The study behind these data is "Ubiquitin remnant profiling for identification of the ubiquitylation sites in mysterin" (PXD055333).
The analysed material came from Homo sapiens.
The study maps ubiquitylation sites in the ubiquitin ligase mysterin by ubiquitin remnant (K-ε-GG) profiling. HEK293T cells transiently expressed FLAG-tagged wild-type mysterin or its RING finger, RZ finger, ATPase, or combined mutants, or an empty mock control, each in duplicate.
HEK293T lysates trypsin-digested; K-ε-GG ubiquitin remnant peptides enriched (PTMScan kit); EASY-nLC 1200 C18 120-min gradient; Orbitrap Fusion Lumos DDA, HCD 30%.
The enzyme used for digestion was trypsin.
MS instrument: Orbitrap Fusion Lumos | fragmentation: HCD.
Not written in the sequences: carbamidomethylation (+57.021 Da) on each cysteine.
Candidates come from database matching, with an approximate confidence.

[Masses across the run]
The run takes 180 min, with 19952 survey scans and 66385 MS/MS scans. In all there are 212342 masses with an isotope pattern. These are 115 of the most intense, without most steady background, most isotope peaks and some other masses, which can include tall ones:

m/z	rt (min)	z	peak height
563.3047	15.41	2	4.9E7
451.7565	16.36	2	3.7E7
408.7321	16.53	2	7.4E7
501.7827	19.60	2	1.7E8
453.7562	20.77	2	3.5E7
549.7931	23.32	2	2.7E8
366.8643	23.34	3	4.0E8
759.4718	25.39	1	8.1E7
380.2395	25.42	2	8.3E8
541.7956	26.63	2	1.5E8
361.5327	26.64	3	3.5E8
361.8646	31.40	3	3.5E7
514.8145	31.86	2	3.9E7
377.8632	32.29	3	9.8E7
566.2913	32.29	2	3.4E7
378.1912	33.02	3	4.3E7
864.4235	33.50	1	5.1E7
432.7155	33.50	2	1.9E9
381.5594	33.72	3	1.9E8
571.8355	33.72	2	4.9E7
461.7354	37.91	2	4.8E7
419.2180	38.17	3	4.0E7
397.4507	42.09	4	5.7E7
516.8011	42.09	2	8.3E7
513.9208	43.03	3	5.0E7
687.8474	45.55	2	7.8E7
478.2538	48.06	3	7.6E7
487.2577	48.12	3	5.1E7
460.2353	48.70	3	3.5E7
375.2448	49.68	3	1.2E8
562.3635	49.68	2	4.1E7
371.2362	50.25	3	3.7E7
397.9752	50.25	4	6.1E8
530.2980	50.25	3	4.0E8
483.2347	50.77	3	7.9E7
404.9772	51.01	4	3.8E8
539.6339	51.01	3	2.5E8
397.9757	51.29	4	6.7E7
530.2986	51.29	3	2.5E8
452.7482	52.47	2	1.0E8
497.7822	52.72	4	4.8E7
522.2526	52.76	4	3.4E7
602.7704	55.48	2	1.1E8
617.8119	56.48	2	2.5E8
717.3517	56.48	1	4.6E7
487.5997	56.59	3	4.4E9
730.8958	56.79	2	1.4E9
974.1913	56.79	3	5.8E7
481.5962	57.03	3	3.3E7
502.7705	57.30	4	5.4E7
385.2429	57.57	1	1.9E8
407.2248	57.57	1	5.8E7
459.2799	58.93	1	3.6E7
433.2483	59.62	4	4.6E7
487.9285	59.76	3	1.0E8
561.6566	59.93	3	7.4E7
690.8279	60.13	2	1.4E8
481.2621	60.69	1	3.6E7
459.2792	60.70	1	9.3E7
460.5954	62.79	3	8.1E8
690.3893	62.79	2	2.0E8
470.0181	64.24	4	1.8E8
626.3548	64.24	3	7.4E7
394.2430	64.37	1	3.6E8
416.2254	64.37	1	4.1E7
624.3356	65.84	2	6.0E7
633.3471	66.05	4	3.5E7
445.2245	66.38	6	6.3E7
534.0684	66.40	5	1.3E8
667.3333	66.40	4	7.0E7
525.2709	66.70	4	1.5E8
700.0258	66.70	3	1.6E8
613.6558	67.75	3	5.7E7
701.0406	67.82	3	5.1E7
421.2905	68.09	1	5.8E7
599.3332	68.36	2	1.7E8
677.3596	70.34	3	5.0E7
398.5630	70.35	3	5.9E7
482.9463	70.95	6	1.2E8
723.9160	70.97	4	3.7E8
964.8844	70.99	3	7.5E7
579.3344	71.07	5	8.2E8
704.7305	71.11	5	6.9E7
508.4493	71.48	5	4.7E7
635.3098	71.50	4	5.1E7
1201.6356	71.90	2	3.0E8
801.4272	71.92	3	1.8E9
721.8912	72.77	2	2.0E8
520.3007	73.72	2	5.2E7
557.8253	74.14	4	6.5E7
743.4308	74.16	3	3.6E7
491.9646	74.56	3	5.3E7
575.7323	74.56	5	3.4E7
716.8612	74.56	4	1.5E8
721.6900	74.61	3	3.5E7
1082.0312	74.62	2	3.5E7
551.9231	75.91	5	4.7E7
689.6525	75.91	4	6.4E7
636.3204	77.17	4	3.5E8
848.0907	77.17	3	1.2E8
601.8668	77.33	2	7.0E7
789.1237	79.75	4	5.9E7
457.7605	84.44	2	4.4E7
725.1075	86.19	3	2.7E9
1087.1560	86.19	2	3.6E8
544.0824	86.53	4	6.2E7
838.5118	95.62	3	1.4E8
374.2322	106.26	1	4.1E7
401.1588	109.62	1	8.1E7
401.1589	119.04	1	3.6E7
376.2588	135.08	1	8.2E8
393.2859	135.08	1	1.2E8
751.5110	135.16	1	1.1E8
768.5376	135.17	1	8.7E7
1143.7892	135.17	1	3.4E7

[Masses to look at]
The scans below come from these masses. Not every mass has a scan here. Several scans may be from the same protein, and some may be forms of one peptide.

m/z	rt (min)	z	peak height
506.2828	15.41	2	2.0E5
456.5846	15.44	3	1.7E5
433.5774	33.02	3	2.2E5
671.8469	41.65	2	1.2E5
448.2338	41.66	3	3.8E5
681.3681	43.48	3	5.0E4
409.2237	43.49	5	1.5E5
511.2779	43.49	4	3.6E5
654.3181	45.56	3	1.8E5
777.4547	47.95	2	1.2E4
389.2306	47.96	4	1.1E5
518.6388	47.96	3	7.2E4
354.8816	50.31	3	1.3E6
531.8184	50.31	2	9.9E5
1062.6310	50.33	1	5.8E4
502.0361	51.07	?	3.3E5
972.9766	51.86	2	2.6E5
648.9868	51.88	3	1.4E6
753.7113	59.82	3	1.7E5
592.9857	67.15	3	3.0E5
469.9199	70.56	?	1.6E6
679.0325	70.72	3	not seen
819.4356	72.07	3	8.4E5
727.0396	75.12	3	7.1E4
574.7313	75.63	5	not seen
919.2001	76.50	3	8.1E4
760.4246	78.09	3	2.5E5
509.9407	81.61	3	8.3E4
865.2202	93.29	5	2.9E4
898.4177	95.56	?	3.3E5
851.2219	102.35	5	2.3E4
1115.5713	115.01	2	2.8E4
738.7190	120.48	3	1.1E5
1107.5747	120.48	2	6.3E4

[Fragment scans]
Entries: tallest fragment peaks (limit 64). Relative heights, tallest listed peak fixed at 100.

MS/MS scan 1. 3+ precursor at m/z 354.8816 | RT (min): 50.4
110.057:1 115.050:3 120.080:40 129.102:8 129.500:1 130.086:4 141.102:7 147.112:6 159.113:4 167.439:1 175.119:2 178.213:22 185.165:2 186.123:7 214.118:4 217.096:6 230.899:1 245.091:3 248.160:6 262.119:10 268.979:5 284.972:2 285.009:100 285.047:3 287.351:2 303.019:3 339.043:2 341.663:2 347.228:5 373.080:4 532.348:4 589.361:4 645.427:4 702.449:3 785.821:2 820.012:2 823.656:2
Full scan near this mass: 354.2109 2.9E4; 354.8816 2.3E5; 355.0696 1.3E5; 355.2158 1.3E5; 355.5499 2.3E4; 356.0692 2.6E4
Peptide candidates:
1. FNVLK[GG]VTK (prob. 99%)
Source protein: Small ribosomal subunit protein uS17 (RPS11, P62280)
Peak assignments: 120.08 -> imm. F, 262.12 -> b2, 129.10 -> y1-H2O, 248.16 -> y2, 147.11 -> y1, 347.23 -> y3, 130.09 -> y1-NH3, 589.36 -> y4, 245.09 -> b2-NH3, 702.45 -> y5

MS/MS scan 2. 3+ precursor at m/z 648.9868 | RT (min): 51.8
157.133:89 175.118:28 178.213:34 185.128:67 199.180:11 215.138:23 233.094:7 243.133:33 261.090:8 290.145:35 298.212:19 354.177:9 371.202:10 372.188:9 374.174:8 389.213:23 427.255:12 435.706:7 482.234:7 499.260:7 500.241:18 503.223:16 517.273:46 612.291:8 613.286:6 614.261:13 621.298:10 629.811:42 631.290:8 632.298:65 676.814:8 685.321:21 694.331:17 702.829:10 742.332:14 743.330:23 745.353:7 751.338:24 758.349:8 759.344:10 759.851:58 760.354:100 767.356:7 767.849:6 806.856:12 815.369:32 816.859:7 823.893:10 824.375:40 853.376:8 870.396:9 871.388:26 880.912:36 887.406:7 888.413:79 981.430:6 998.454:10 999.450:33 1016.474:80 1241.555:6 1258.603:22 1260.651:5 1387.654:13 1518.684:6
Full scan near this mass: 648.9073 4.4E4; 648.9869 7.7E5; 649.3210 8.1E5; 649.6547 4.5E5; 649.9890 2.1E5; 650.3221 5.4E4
Peptide candidates:
1. ALIEMEK[GG]QQQDQVDR (prob. 99%)
Source protein: Non-POU domain-containing octamer-binding protein (NONO, Q15233)
Peak assignments: 760.35 -> y6, 157.13 -> a2, 1016.47 -> y8, 888.41 -> y7, 185.13 -> b2, 632.30 -> y5, 759.85 -> y11 2+, 517.27 -> y4, 629.81 -> y9 2+, 824.38 -> y12 2+, 880.91 -> y13 2+, 290.15 -> y2, 243.13 -> int(IE), 999.45 -> y8-NH3, 815.37 -> y12-H2O 2+, 175.12 -> y1, 871.39 -> y7-NH3, 751.34 -> y11-NH3 2+, 215.14 -> int(IE-CO), 389.21 -> y3, 743.33 -> y6-NH3, 1258.60 -> y9, 685.32 -> y10-H2O 2+, 298.21 -> b3, 500.24 -> y4-NH3, 694.33 -> y10 2+, 503.22 -> int(MEK[GG]), 1387.65 -> y10, 427.26 -> b4, 998.45 -> y8-H2O, 371.20 -> y3-H2O, 621.30 -> y9-NH3 2+, 372.19 -> y3-NH3, 261.09 -> int(EM), 374.17 -> int(IEM), 233.09 -> int(EM-CO), 435.71 -> y7-H2O 2+, 499.26 -> y4-H2O, 1518.68 -> y11

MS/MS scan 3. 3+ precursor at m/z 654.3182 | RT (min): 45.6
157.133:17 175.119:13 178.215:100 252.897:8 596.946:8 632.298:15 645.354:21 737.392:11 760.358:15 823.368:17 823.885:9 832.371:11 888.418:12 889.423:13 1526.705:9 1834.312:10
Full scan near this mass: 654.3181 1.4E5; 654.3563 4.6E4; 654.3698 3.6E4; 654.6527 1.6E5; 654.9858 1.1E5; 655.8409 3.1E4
Relative to scan 2, this peptide measures about 15.99 Da heavier. The peaks in common include scan 2's y1, y5, y6 and y7. Moved by the same mass, divided by the ion's charge: that scan's y12 2+ to 832.37.
Peptide candidates:
1. ALIEM[Oxidation]EK[GG]QQQDQVDR (prob. 90%)
Source protein: Non-POU domain-containing octamer-binding protein (NONO, Q15233)
Peak assignments: 823.37 -> y12-H2O 2+, 157.13 -> a2, 632.30 -> y5, 760.36 -> y6, 175.12 -> y1, 889.42 -> y7 isotope, 888.42 -> y7, 832.37 -> y12 2+

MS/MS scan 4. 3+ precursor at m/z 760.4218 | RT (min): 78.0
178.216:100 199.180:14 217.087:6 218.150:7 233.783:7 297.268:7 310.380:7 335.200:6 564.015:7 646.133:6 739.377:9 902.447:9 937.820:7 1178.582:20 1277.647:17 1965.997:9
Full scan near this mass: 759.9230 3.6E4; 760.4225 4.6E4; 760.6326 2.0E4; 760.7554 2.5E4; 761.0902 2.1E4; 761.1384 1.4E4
Peptide candidates:
1. DK[GG]GFGFIRLETRTLAEIAK (prob. 45%)
Source protein: Non-POU domain-containing octamer-binding protein (NONO, Q15233), if the peptide is right
Peak assignments: 1277.65 -> b10, 218.15 -> y2

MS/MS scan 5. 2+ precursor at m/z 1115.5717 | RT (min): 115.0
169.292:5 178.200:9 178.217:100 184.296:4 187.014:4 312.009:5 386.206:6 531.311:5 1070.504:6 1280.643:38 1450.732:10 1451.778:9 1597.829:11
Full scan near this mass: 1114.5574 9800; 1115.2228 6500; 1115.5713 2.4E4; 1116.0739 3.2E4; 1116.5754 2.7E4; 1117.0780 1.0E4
Peptide candidates:
1. TALM[Oxidation]SLFGIPLWYFSQSPR (prob. 60%)
Source protein: SUN domain-containing protein 1 (SUN1, O94901), if the peptide is right
Peak assignments: 1280.64 -> y10, 1597.83 -> y13, 1450.73 -> y12, 1070.50 -> y8

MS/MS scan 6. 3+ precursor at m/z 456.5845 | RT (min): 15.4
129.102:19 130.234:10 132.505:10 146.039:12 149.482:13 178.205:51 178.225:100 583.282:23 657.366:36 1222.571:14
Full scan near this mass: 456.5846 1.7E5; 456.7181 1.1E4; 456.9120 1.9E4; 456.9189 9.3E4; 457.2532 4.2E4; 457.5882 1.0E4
Peptide candidates:
1. KTESHKPGK[GG]NK (prob. 55%)
Source protein: Histone H2A type 2-B (H2AC21, Q8IUE6), if the peptide is right
Peak assignments: 657.37 -> y5, 583.28 -> b5, 129.10 -> y1-H2O

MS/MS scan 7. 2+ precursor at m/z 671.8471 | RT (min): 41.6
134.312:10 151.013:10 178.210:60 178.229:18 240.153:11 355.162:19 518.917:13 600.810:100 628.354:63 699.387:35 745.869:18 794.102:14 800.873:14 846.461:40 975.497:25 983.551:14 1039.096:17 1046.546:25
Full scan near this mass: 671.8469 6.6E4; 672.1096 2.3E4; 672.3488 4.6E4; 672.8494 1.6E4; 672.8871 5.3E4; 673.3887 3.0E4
Peptide candidates:
1. AAPGAEFAPNK[GG]R (prob. 99%)
Source protein: Non-POU domain-containing octamer-binding protein (NONO, Q15233)
Peak assignments: 600.81 -> y10 2+, 628.35 -> y4, 846.46 -> y6, 699.39 -> y5, 975.50 -> y7, 1046.55 -> y8, 355.16 -> int(PGAE)

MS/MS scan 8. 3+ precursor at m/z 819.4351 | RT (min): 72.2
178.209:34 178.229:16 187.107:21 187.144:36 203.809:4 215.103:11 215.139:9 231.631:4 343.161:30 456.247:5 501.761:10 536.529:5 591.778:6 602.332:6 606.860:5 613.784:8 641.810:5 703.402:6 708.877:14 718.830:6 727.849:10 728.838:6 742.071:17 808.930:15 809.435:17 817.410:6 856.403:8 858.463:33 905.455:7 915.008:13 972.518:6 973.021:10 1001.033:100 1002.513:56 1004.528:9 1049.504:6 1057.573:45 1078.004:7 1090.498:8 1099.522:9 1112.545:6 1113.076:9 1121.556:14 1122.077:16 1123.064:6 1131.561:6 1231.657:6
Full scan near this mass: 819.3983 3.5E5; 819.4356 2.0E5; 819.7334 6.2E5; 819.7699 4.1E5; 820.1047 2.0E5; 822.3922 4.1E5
Peptide candidates:
1. DVQIGDIVTVGECRPLSK[GG]TVR (prob. 90%)
Source protein: Small ribosomal subunit protein uS17 (RPS11, P62280)
Peak assignments: 1001.03 -> y17 2+, 1057.57 -> y18 2+, 858.46 -> y14 2+, 343.16 -> b3, 187.11 -> a2, 809.44 -> y13 2+ isotope, 808.93 -> y13 2+, 708.88 -> y11 2+, 915.01 -> y15 2+, 215.10 -> b2, 973.02 -> y16 2+ isotope, 972.52 -> y16 2+, 456.25 -> b4

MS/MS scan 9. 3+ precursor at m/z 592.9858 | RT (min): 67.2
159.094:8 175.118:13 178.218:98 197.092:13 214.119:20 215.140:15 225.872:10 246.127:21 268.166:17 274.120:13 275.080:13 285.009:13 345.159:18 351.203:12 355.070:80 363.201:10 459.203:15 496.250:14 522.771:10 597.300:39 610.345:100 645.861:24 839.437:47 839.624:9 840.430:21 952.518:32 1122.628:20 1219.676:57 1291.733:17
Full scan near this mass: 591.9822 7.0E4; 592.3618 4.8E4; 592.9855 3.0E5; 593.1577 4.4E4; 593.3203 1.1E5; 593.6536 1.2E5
Peptide candidates:
1. VNCLAPGLIK[GG]TSFSR (prob. 99%)
Source protein: Putative dehydrogenase/reductase SDR family member 4-like 1 (DHRS4L1, P0CG22) (or a close relative)
Peak assignments: 610.35 -> y10 2+, 1219.68 -> y10, 839.44 -> y6, 597.30 -> y5, 952.52 -> y7, 645.86 -> y11 2+, 246.13 -> int(CL-CO), 214.12 -> b2, 1122.63 -> y9, 345.16 -> int(CLA), 268.17 -> int(PGL), 459.20 -> int(NCLA), 496.25 -> y4, 197.09 -> b2-NH3, 175.12 -> y1, 275.08 -> int(NC), 274.12 -> int(CL)

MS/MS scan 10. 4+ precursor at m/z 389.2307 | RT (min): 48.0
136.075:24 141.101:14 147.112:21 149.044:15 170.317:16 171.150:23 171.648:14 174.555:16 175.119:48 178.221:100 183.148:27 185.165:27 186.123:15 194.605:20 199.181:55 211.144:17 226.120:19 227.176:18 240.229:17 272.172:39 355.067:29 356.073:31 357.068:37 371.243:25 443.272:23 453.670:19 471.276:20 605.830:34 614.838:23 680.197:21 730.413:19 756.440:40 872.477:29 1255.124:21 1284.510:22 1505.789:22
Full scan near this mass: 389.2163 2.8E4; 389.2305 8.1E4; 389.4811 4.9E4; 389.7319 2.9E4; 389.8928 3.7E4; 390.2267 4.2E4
Peptide candidates:
1. VLLGETGKEK[GG]LPR (prob. 85%)
2. VLLGETGK[GG]EKLPR (prob. 5%)
Same sequence; the site is what is uncertain.
Source protein: Small ribosomal subunit protein uS17 (RPS11, P62280)
Peak assignments (first sequence): 175.12 -> y1, 756.44 -> y5, 272.17 -> y2, 605.83 -> y10-H2O 2+, 185.17 -> a2, 614.84 -> y10 2+, 471.28 -> y7 2+

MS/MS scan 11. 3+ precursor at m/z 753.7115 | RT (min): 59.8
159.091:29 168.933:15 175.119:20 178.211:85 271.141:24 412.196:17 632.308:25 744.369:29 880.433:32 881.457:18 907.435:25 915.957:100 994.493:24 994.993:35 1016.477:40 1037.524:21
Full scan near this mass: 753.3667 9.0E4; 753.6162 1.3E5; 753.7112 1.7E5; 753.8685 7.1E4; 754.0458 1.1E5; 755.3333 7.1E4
Compared with scan 2, this peptide measures about 314.17 Da heavier. The peaks in common include that scan's y1, y5 and y8.
Peptide candidates:
1. WK[GG]ALIEMEKQQQDQVDR (prob. 90%)
Source protein: Non-POU domain-containing octamer-binding protein (NONO, Q15233)
Peak assignments: 915.96 -> y15 2+, 1016.48 -> y8, 880.43 -> y14 2+, 159.09 -> imm. W, 632.31 -> y5, 907.44 -> y15-NH3 2+, 175.12 -> y1, 412.20 -> b2-NH3

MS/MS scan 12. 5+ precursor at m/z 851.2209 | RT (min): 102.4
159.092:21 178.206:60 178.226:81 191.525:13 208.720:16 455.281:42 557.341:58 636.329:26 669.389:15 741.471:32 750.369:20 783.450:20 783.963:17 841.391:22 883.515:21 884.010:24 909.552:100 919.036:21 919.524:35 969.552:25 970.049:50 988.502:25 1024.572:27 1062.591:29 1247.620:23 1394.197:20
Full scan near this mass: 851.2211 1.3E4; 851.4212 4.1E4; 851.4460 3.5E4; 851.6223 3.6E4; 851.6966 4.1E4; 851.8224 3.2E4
Peptide candidates:
1. ECVDGVLGGEDYNHNNINQWTASIVEQSLTHLVKLGK[GG] (prob. 50%)
2. ECVDGVLGGEDYNHNNINQWTASIVEQSLTHLVK[GG]LGK (prob. 10%)
Same sequence; the site is what is uncertain.
Source protein: Dynein light chain Tctex-type 3 (DYNLT3, P51808), if the peptide is right
Peak assignments (first sequence): 970.05 -> y17 2+ isotope, 1062.59 -> y18 2+, 969.55 -> y17 2+, 884.01 -> y15 2+ isotope, 919.04 -> y16 2+, 159.09 -> imm. W, 883.52 -> y15 2+, 783.45 -> y13 2+, 669.39 -> y11 2+

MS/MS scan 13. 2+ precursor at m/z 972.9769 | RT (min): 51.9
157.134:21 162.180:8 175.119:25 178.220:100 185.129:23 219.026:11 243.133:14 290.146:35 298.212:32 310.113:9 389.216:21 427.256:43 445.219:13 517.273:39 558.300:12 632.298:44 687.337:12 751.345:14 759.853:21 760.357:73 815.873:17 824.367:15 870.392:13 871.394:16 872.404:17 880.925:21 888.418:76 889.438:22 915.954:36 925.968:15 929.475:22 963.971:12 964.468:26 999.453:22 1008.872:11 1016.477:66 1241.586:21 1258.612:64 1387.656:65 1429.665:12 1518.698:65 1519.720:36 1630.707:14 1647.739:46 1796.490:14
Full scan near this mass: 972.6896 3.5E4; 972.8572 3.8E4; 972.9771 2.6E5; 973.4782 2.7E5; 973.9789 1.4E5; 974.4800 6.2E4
The same neutral mass as scan 2, at another charge and at about the same time. Shared peaks include that scan's y6, y7, y8, y9, y10, y11, y11 2+ and y12 2+.
Peptide candidates:
1. ALIEMEK[GG]QQQDQVDR (prob. 99%)
Source protein: Non-POU domain-containing octamer-binding protein (NONO, Q15233)
Peak assignments: 888.42 -> y7, 760.36 -> y6, 1016.48 -> y8, 1387.66 -> y10, 1518.70 -> y11, 1258.61 -> y9, 1647.74 -> y12, 632.30 -> y5, 427.26 -> b4, 517.27 -> y4, 290.15 -> y2, 298.21 -> b3, 964.47 -> p-NH3 2+, 175.12 -> y1, 185.13 -> b2, 929.48 -> b7, 999.45 -> y8-NH3, 1241.59 -> y9-NH3, 389.22 -> y3, 157.13 -> a2, 759.85 -> y11 2+, 872.40 -> y13-NH3 2+, 871.39 -> y7-NH3, 824.37 -> y12 2+, 751.35 -> y11-NH3 2+, 243.13 -> int(IE), 1630.71 -> y12-NH3, 558.30 -> b5, 963.97 -> p-H2O 2+, 687.34 -> b6

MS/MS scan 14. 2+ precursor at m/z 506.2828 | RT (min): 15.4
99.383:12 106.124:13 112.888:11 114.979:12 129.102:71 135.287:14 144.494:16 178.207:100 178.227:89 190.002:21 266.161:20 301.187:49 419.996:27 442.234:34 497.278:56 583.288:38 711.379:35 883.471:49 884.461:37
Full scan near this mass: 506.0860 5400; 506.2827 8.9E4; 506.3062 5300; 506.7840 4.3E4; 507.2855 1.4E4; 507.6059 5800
Peptide candidates:
1. KTESHKPGK (prob. 90%)
Source protein: Histone H2A type 2-B (H2AC21, Q8IUE6)
Peak assignments: 129.10 -> y1-H2O, 497.28 -> p-H2O 2+, 883.47 -> y8, 301.19 -> y3, 583.29 -> b5, 711.38 -> b6, 442.23 -> y8 2+

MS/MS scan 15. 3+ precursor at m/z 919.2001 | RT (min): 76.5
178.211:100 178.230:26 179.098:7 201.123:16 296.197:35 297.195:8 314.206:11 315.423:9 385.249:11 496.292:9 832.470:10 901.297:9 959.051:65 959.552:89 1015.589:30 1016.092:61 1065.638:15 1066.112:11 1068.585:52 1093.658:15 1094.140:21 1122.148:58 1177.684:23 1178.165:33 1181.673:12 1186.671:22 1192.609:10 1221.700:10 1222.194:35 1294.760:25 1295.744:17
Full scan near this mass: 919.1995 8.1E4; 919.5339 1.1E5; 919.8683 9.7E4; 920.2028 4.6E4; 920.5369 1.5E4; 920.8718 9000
Peptide candidates:
1. VTIAQGGVLPNIQAVLLPKK[GG]TESHK (prob. 50%)
2. VTIAQGGVLPNIQAVLLPK[GG]KTESHK (prob. 40%)
Same sequence; the site is what is uncertain.
Source protein: Histone H2A type 2-B (H2AC21, Q8IUE6) (or a close relative)
Peak assignments (first sequence): 959.55 -> y16 2+ isotope, 959.05 -> y16 2+, 1016.09 -> y17 2+ isotope, 1122.15 -> y20 2+, 1068.59 -> y8, 296.20 -> b3-H2O, 1015.59 -> y17 2+, 1294.76 -> y10, 1177.68 -> y21-NH3 2+, 201.12 -> b2, 1093.66 -> y19 2+, 1181.67 -> y9, 314.21 -> b3, 385.25 -> b4, 1221.70 -> y22 2+

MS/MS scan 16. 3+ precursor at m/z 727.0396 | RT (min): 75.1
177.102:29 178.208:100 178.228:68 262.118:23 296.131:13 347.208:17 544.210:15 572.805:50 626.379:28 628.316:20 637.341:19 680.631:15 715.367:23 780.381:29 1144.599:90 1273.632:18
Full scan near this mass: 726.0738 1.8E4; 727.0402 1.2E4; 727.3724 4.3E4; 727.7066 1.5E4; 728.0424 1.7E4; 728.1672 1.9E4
Peptide candidates:
1. GFGIFVEGVEPGSKAADSGLK[GG] (prob. 40%)
2. GFGIFVEGVEPGSK[GG]AADSGLK (prob. 20%)
Same sequence; the site is what is uncertain.
Source protein: Rap guanine nucleotide exchange factor 6 (RAPGEF6, Q8TEU7), if the peptide is right
Peak assignments (first sequence): 1144.60 -> y11, 572.81 -> y11 2+, 177.10 -> a2, 262.12 -> b3, 715.37 -> y14 2+, 628.32 -> y12-H2O 2+, 1273.63 -> y12

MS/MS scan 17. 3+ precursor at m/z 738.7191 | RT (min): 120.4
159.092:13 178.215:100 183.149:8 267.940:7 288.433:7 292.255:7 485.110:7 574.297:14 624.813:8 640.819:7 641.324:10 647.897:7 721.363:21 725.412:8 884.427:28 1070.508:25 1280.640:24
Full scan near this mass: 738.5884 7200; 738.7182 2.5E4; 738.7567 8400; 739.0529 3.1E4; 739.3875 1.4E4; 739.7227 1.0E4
Peptide candidates:
1. TALMSLFGIPLWYFSQSPR (prob. 90%)
Source protein: SUN domain-containing protein 1 (SUN1, O94901)
Peak assignments: 884.43 -> y7, 1070.51 -> y8, 1280.64 -> y10, 721.36 -> y6, 574.30 -> y5, 159.09 -> imm. W, 641.32 -> y10 2+ isotope, 640.82 -> y10 2+

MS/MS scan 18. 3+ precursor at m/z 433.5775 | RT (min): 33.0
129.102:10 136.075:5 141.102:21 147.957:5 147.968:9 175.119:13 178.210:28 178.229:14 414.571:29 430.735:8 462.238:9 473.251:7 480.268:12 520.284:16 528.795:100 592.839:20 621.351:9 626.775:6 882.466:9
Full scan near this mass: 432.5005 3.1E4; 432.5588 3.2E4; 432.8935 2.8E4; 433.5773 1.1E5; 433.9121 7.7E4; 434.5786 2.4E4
Peptide candidates:
1. K[GG]PVRLESAER (prob. 99%)
Source protein: eEF1A lysine and N-terminal methyltransferase (METTL13, Q8N6R0)
Peak assignments: 528.80 -> y9 2+, 520.28 -> y9-NH3 2+, 175.12 -> y1, 480.27 -> y8 2+, 462.24 -> y4, 430.74 -> y7 2+

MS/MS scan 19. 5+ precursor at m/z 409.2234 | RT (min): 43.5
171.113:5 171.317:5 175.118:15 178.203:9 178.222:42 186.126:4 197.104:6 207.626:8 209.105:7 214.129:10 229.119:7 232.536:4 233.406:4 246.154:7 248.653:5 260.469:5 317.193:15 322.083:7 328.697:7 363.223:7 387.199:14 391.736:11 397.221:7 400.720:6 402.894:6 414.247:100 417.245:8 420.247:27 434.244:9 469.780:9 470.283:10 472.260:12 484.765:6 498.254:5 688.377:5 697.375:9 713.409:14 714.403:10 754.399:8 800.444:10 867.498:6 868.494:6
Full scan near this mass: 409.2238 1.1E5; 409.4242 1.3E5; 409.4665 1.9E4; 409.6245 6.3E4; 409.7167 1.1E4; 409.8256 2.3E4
Peptide candidates:
1. GRPSGK[GG]GIVEFSGK[GG]PAAR (prob. 85%)
Source protein: Non-POU domain-containing octamer-binding protein (NONO, Q15233)
Peak assignments: 414.25 -> y4, 317.19 -> y3, 175.12 -> y1, 713.41 -> y6, 387.20 -> int(SGK[GG]), 214.13 -> b2, 800.44 -> y7, 697.38 -> b6, 434.24 -> b8 2+, 754.40 -> b7, 207.63 -> y4 2+, 397.22 -> y4-NH3, 246.15 -> y2, 229.12 -> int(VE), 328.70 -> y5 2+, 197.10 -> b2-NH3, 400.72 -> y7 2+, 171.11 -> int(GI)

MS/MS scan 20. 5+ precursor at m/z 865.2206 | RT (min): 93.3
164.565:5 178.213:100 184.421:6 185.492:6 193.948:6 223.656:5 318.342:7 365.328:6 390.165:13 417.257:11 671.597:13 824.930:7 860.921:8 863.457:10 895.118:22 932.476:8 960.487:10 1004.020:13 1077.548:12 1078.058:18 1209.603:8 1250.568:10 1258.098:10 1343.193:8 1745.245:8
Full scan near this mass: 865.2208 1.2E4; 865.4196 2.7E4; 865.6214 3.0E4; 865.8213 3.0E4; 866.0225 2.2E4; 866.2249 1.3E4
Peptide candidates:
1. LQSGQFGDVGFNPYEPAVDFFSGDVMIHPVTNRPADK[GG]R (prob. 60%)
Source protein: Ribosome biogenesis protein BOP1 (BOP1, Q14137), if the peptide is right
Peak assignments: 895.12 -> y23 3+, 1078.06 -> y18 2+ isotope, 390.17 -> int(PYE), 1004.02 -> y17 2+, 1077.55 -> y18 2+, 417.26 -> y2, 960.49 -> y16 2+, 1250.57 -> b12, 824.93 -> y13 2+

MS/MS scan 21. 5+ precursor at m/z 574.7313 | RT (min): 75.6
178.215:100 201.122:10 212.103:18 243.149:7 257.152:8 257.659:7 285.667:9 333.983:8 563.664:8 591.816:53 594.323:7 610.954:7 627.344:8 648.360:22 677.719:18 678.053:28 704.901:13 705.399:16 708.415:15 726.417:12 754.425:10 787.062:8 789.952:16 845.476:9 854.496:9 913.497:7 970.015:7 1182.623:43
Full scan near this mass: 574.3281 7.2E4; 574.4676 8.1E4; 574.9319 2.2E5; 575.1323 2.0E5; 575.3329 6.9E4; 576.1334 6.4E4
Peptide candidates:
1. VTIAQGGVLPNIQAVLLPK[GG]K[GG]TESHK (prob. 30%)
Source protein: Histone H2A type 2-B (H2AC21, Q8IUE6) (or a close relative), if the peptide is right
Peak assignments: 591.82 -> y8 2+, 1182.62 -> y8, 678.05 -> y16 3+ isotope, 648.36 -> y9 2+, 677.72 -> y16 3+, 212.10 -> int(PN), 705.40 -> y10 2+ isotope, 789.95 -> y12 2+, 708.42 -> b8-H2O, 704.90 -> y10 2+, 726.42 -> b8, 201.12 -> b2, 754.43 -> y11 2+, 845.48 -> y13-NH3 2+, 627.34 -> b7

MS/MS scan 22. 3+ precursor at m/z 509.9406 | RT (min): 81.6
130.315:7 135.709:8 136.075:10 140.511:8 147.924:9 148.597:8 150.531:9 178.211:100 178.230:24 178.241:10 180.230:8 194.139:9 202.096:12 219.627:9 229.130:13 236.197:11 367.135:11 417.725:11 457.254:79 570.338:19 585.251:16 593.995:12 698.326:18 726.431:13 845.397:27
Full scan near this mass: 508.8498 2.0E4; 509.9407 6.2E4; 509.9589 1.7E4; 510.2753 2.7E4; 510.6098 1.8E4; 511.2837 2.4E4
Peptide candidates:
1. DNHFAIFIIPQGR (prob. 99%)
Source protein: eEF1A lysine and N-terminal methyltransferase (METTL13, Q8N6R0)
Peak assignments: 457.25 -> y4, 845.40 -> b7, 570.34 -> y5, 698.33 -> b6, 585.25 -> b5, 229.13 -> y4 2+, 367.14 -> b3

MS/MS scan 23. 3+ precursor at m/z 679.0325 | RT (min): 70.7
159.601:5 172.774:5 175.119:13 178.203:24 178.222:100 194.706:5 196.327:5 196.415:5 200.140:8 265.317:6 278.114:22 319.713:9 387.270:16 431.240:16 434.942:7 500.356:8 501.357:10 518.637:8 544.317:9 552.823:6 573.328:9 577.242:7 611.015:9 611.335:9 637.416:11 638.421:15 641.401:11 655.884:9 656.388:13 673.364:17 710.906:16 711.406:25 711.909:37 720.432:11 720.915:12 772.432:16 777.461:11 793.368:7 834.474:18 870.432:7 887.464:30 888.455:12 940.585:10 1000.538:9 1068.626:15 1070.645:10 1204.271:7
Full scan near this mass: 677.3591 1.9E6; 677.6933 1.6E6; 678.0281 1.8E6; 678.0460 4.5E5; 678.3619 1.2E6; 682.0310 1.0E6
Peptide candidates:
1. K[GG]VVSIYGSSIDVELQQR (prob. 99%)
Source protein: AP-1 complex subunit gamma-1 (AP1G1, O43747)
Peak assignments: 887.46 -> y7, 673.36 -> y5, 431.24 -> y3, 772.43 -> y6, 175.12 -> y1, 888.46 -> y16-NH3 2+, 641.40 -> b5, 1000.54 -> y8, 544.32 -> y4, 870.43 -> y7-NH3

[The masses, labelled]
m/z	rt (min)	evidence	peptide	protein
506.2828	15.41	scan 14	KTESHKPGK	H2AC21
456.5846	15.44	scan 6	KTESHKPGK[GG]NK (uncertain)	H2AC21, if the peptide is right
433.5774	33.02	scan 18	K[GG]PVRLESAER	METTL13
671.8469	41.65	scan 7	AAPGAEFAPNK[GG]R	NONO
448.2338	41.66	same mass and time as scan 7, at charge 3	AAPGAEFAPNK[GG]R	NONO
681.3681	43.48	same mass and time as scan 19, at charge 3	GRPSGK[GG]GIVEFSGK[GG]PAAR	NONO
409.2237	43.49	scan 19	GRPSGK[GG]GIVEFSGK[GG]PAAR	NONO
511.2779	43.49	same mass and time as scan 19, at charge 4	GRPSGK[GG]GIVEFSGK[GG]PAAR	NONO
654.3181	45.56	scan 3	ALIEM[Oxidation]EK[GG]QQQDQVDR	NONO
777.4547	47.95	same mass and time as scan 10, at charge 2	VLLGETGKEK[GG]LPR (site uncertain)	RPS11
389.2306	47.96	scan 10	VLLGETGKEK[GG]LPR (site uncertain)	RPS11
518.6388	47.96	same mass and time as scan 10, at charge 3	VLLGETGKEK[GG]LPR (site uncertain)	RPS11
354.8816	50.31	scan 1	FNVLK[GG]VTK	RPS11
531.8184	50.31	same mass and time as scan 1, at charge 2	FNVLK[GG]VTK	RPS11
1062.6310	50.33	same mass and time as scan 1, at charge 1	FNVLK[GG]VTK	RPS11
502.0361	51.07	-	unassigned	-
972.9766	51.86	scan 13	ALIEMEK[GG]QQQDQVDR	NONO
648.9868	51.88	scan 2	ALIEMEK[GG]QQQDQVDR	NONO
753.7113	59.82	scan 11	WK[GG]ALIEMEKQQQDQVDR	NONO
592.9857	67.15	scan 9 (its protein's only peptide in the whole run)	VNCLAPGLIK[GG]TSFSR	DHRS4L1 (or a close relative) (rests on one peptide)
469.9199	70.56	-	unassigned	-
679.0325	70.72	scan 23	K[GG]VVSIYGSSIDVELQQR	AP1G1
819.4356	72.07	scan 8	DVQIGDIVTVGECRPLSK[GG]TVR	RPS11
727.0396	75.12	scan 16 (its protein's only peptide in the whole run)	GFGIFVEGVEPGSKAADSGLK[GG] (only a guess)	RAPGEF6, if the peptide is right (rests on one peptide)
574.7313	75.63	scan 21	VTIAQGGVLPNIQAVLLPK[GG]K[GG]TESHK (only a guess)	H2AC21 (or a close relative), if the peptide is right
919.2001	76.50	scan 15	VTIAQGGVLPNIQAVLLPKK[GG]TESHK (site uncertain)	H2AC21 (or a close relative)
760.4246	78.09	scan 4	DK[GG]GFGFIRLETRTLAEIAK (only a guess)	NONO, if the peptide is right
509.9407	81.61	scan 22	DNHFAIFIIPQGR	METTL13
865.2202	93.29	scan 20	LQSGQFGDVGFNPYEPAVDFFSGDVMIHPVTNRPADK[GG]R (uncertain)	BOP1, if the peptide is right
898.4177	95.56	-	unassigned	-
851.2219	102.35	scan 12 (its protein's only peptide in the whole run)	ECVDGVLGGEDYNHNNINQWTASIVEQSLTHLVKLGK[GG] (only a guess)	DYNLT3, if the peptide is right (rests on one peptide)
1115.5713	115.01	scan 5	TALM[Oxidation]SLFGIPLWYFSQSPR (uncertain)	SUN1, if the peptide is right
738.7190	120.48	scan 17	TALMSLFGIPLWYFSQSPR	SUN1
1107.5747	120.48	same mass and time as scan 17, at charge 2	TALMSLFGIPLWYFSQSPR	SUN1

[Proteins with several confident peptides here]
- Scans 1, 8 and 10: 3 peptides of Small ribosomal subunit protein uS17 (RPS11, P62280). These scans cover residues 23-35 and 119-147 of its 158 residues.
- Scans 2, 3, 7, 11, 13 and 19: 4 peptides of Non-POU domain-containing octamer-binding protein (NONO, Q15233). These scans cover residues 185-202, 271-287 and 457-468 of its 471 residues. Scan 4 may belong here too.
- Scans 14 and 15: 2 peptides of Histone H2A type 2-B (H2AC21, Q8IUE6). These scans cover residues 101-128 of its 130 residues. 1 of the peptides could also come from a close relative. Scans 6 and 21 may belong here too.
- Scans 18 and 22: 2 peptides of eEF1A lysine and N-terminal methyltransferase (METTL13, Q8N6R0). These scans cover residues 232-241 and 297-309 of its 699 residues.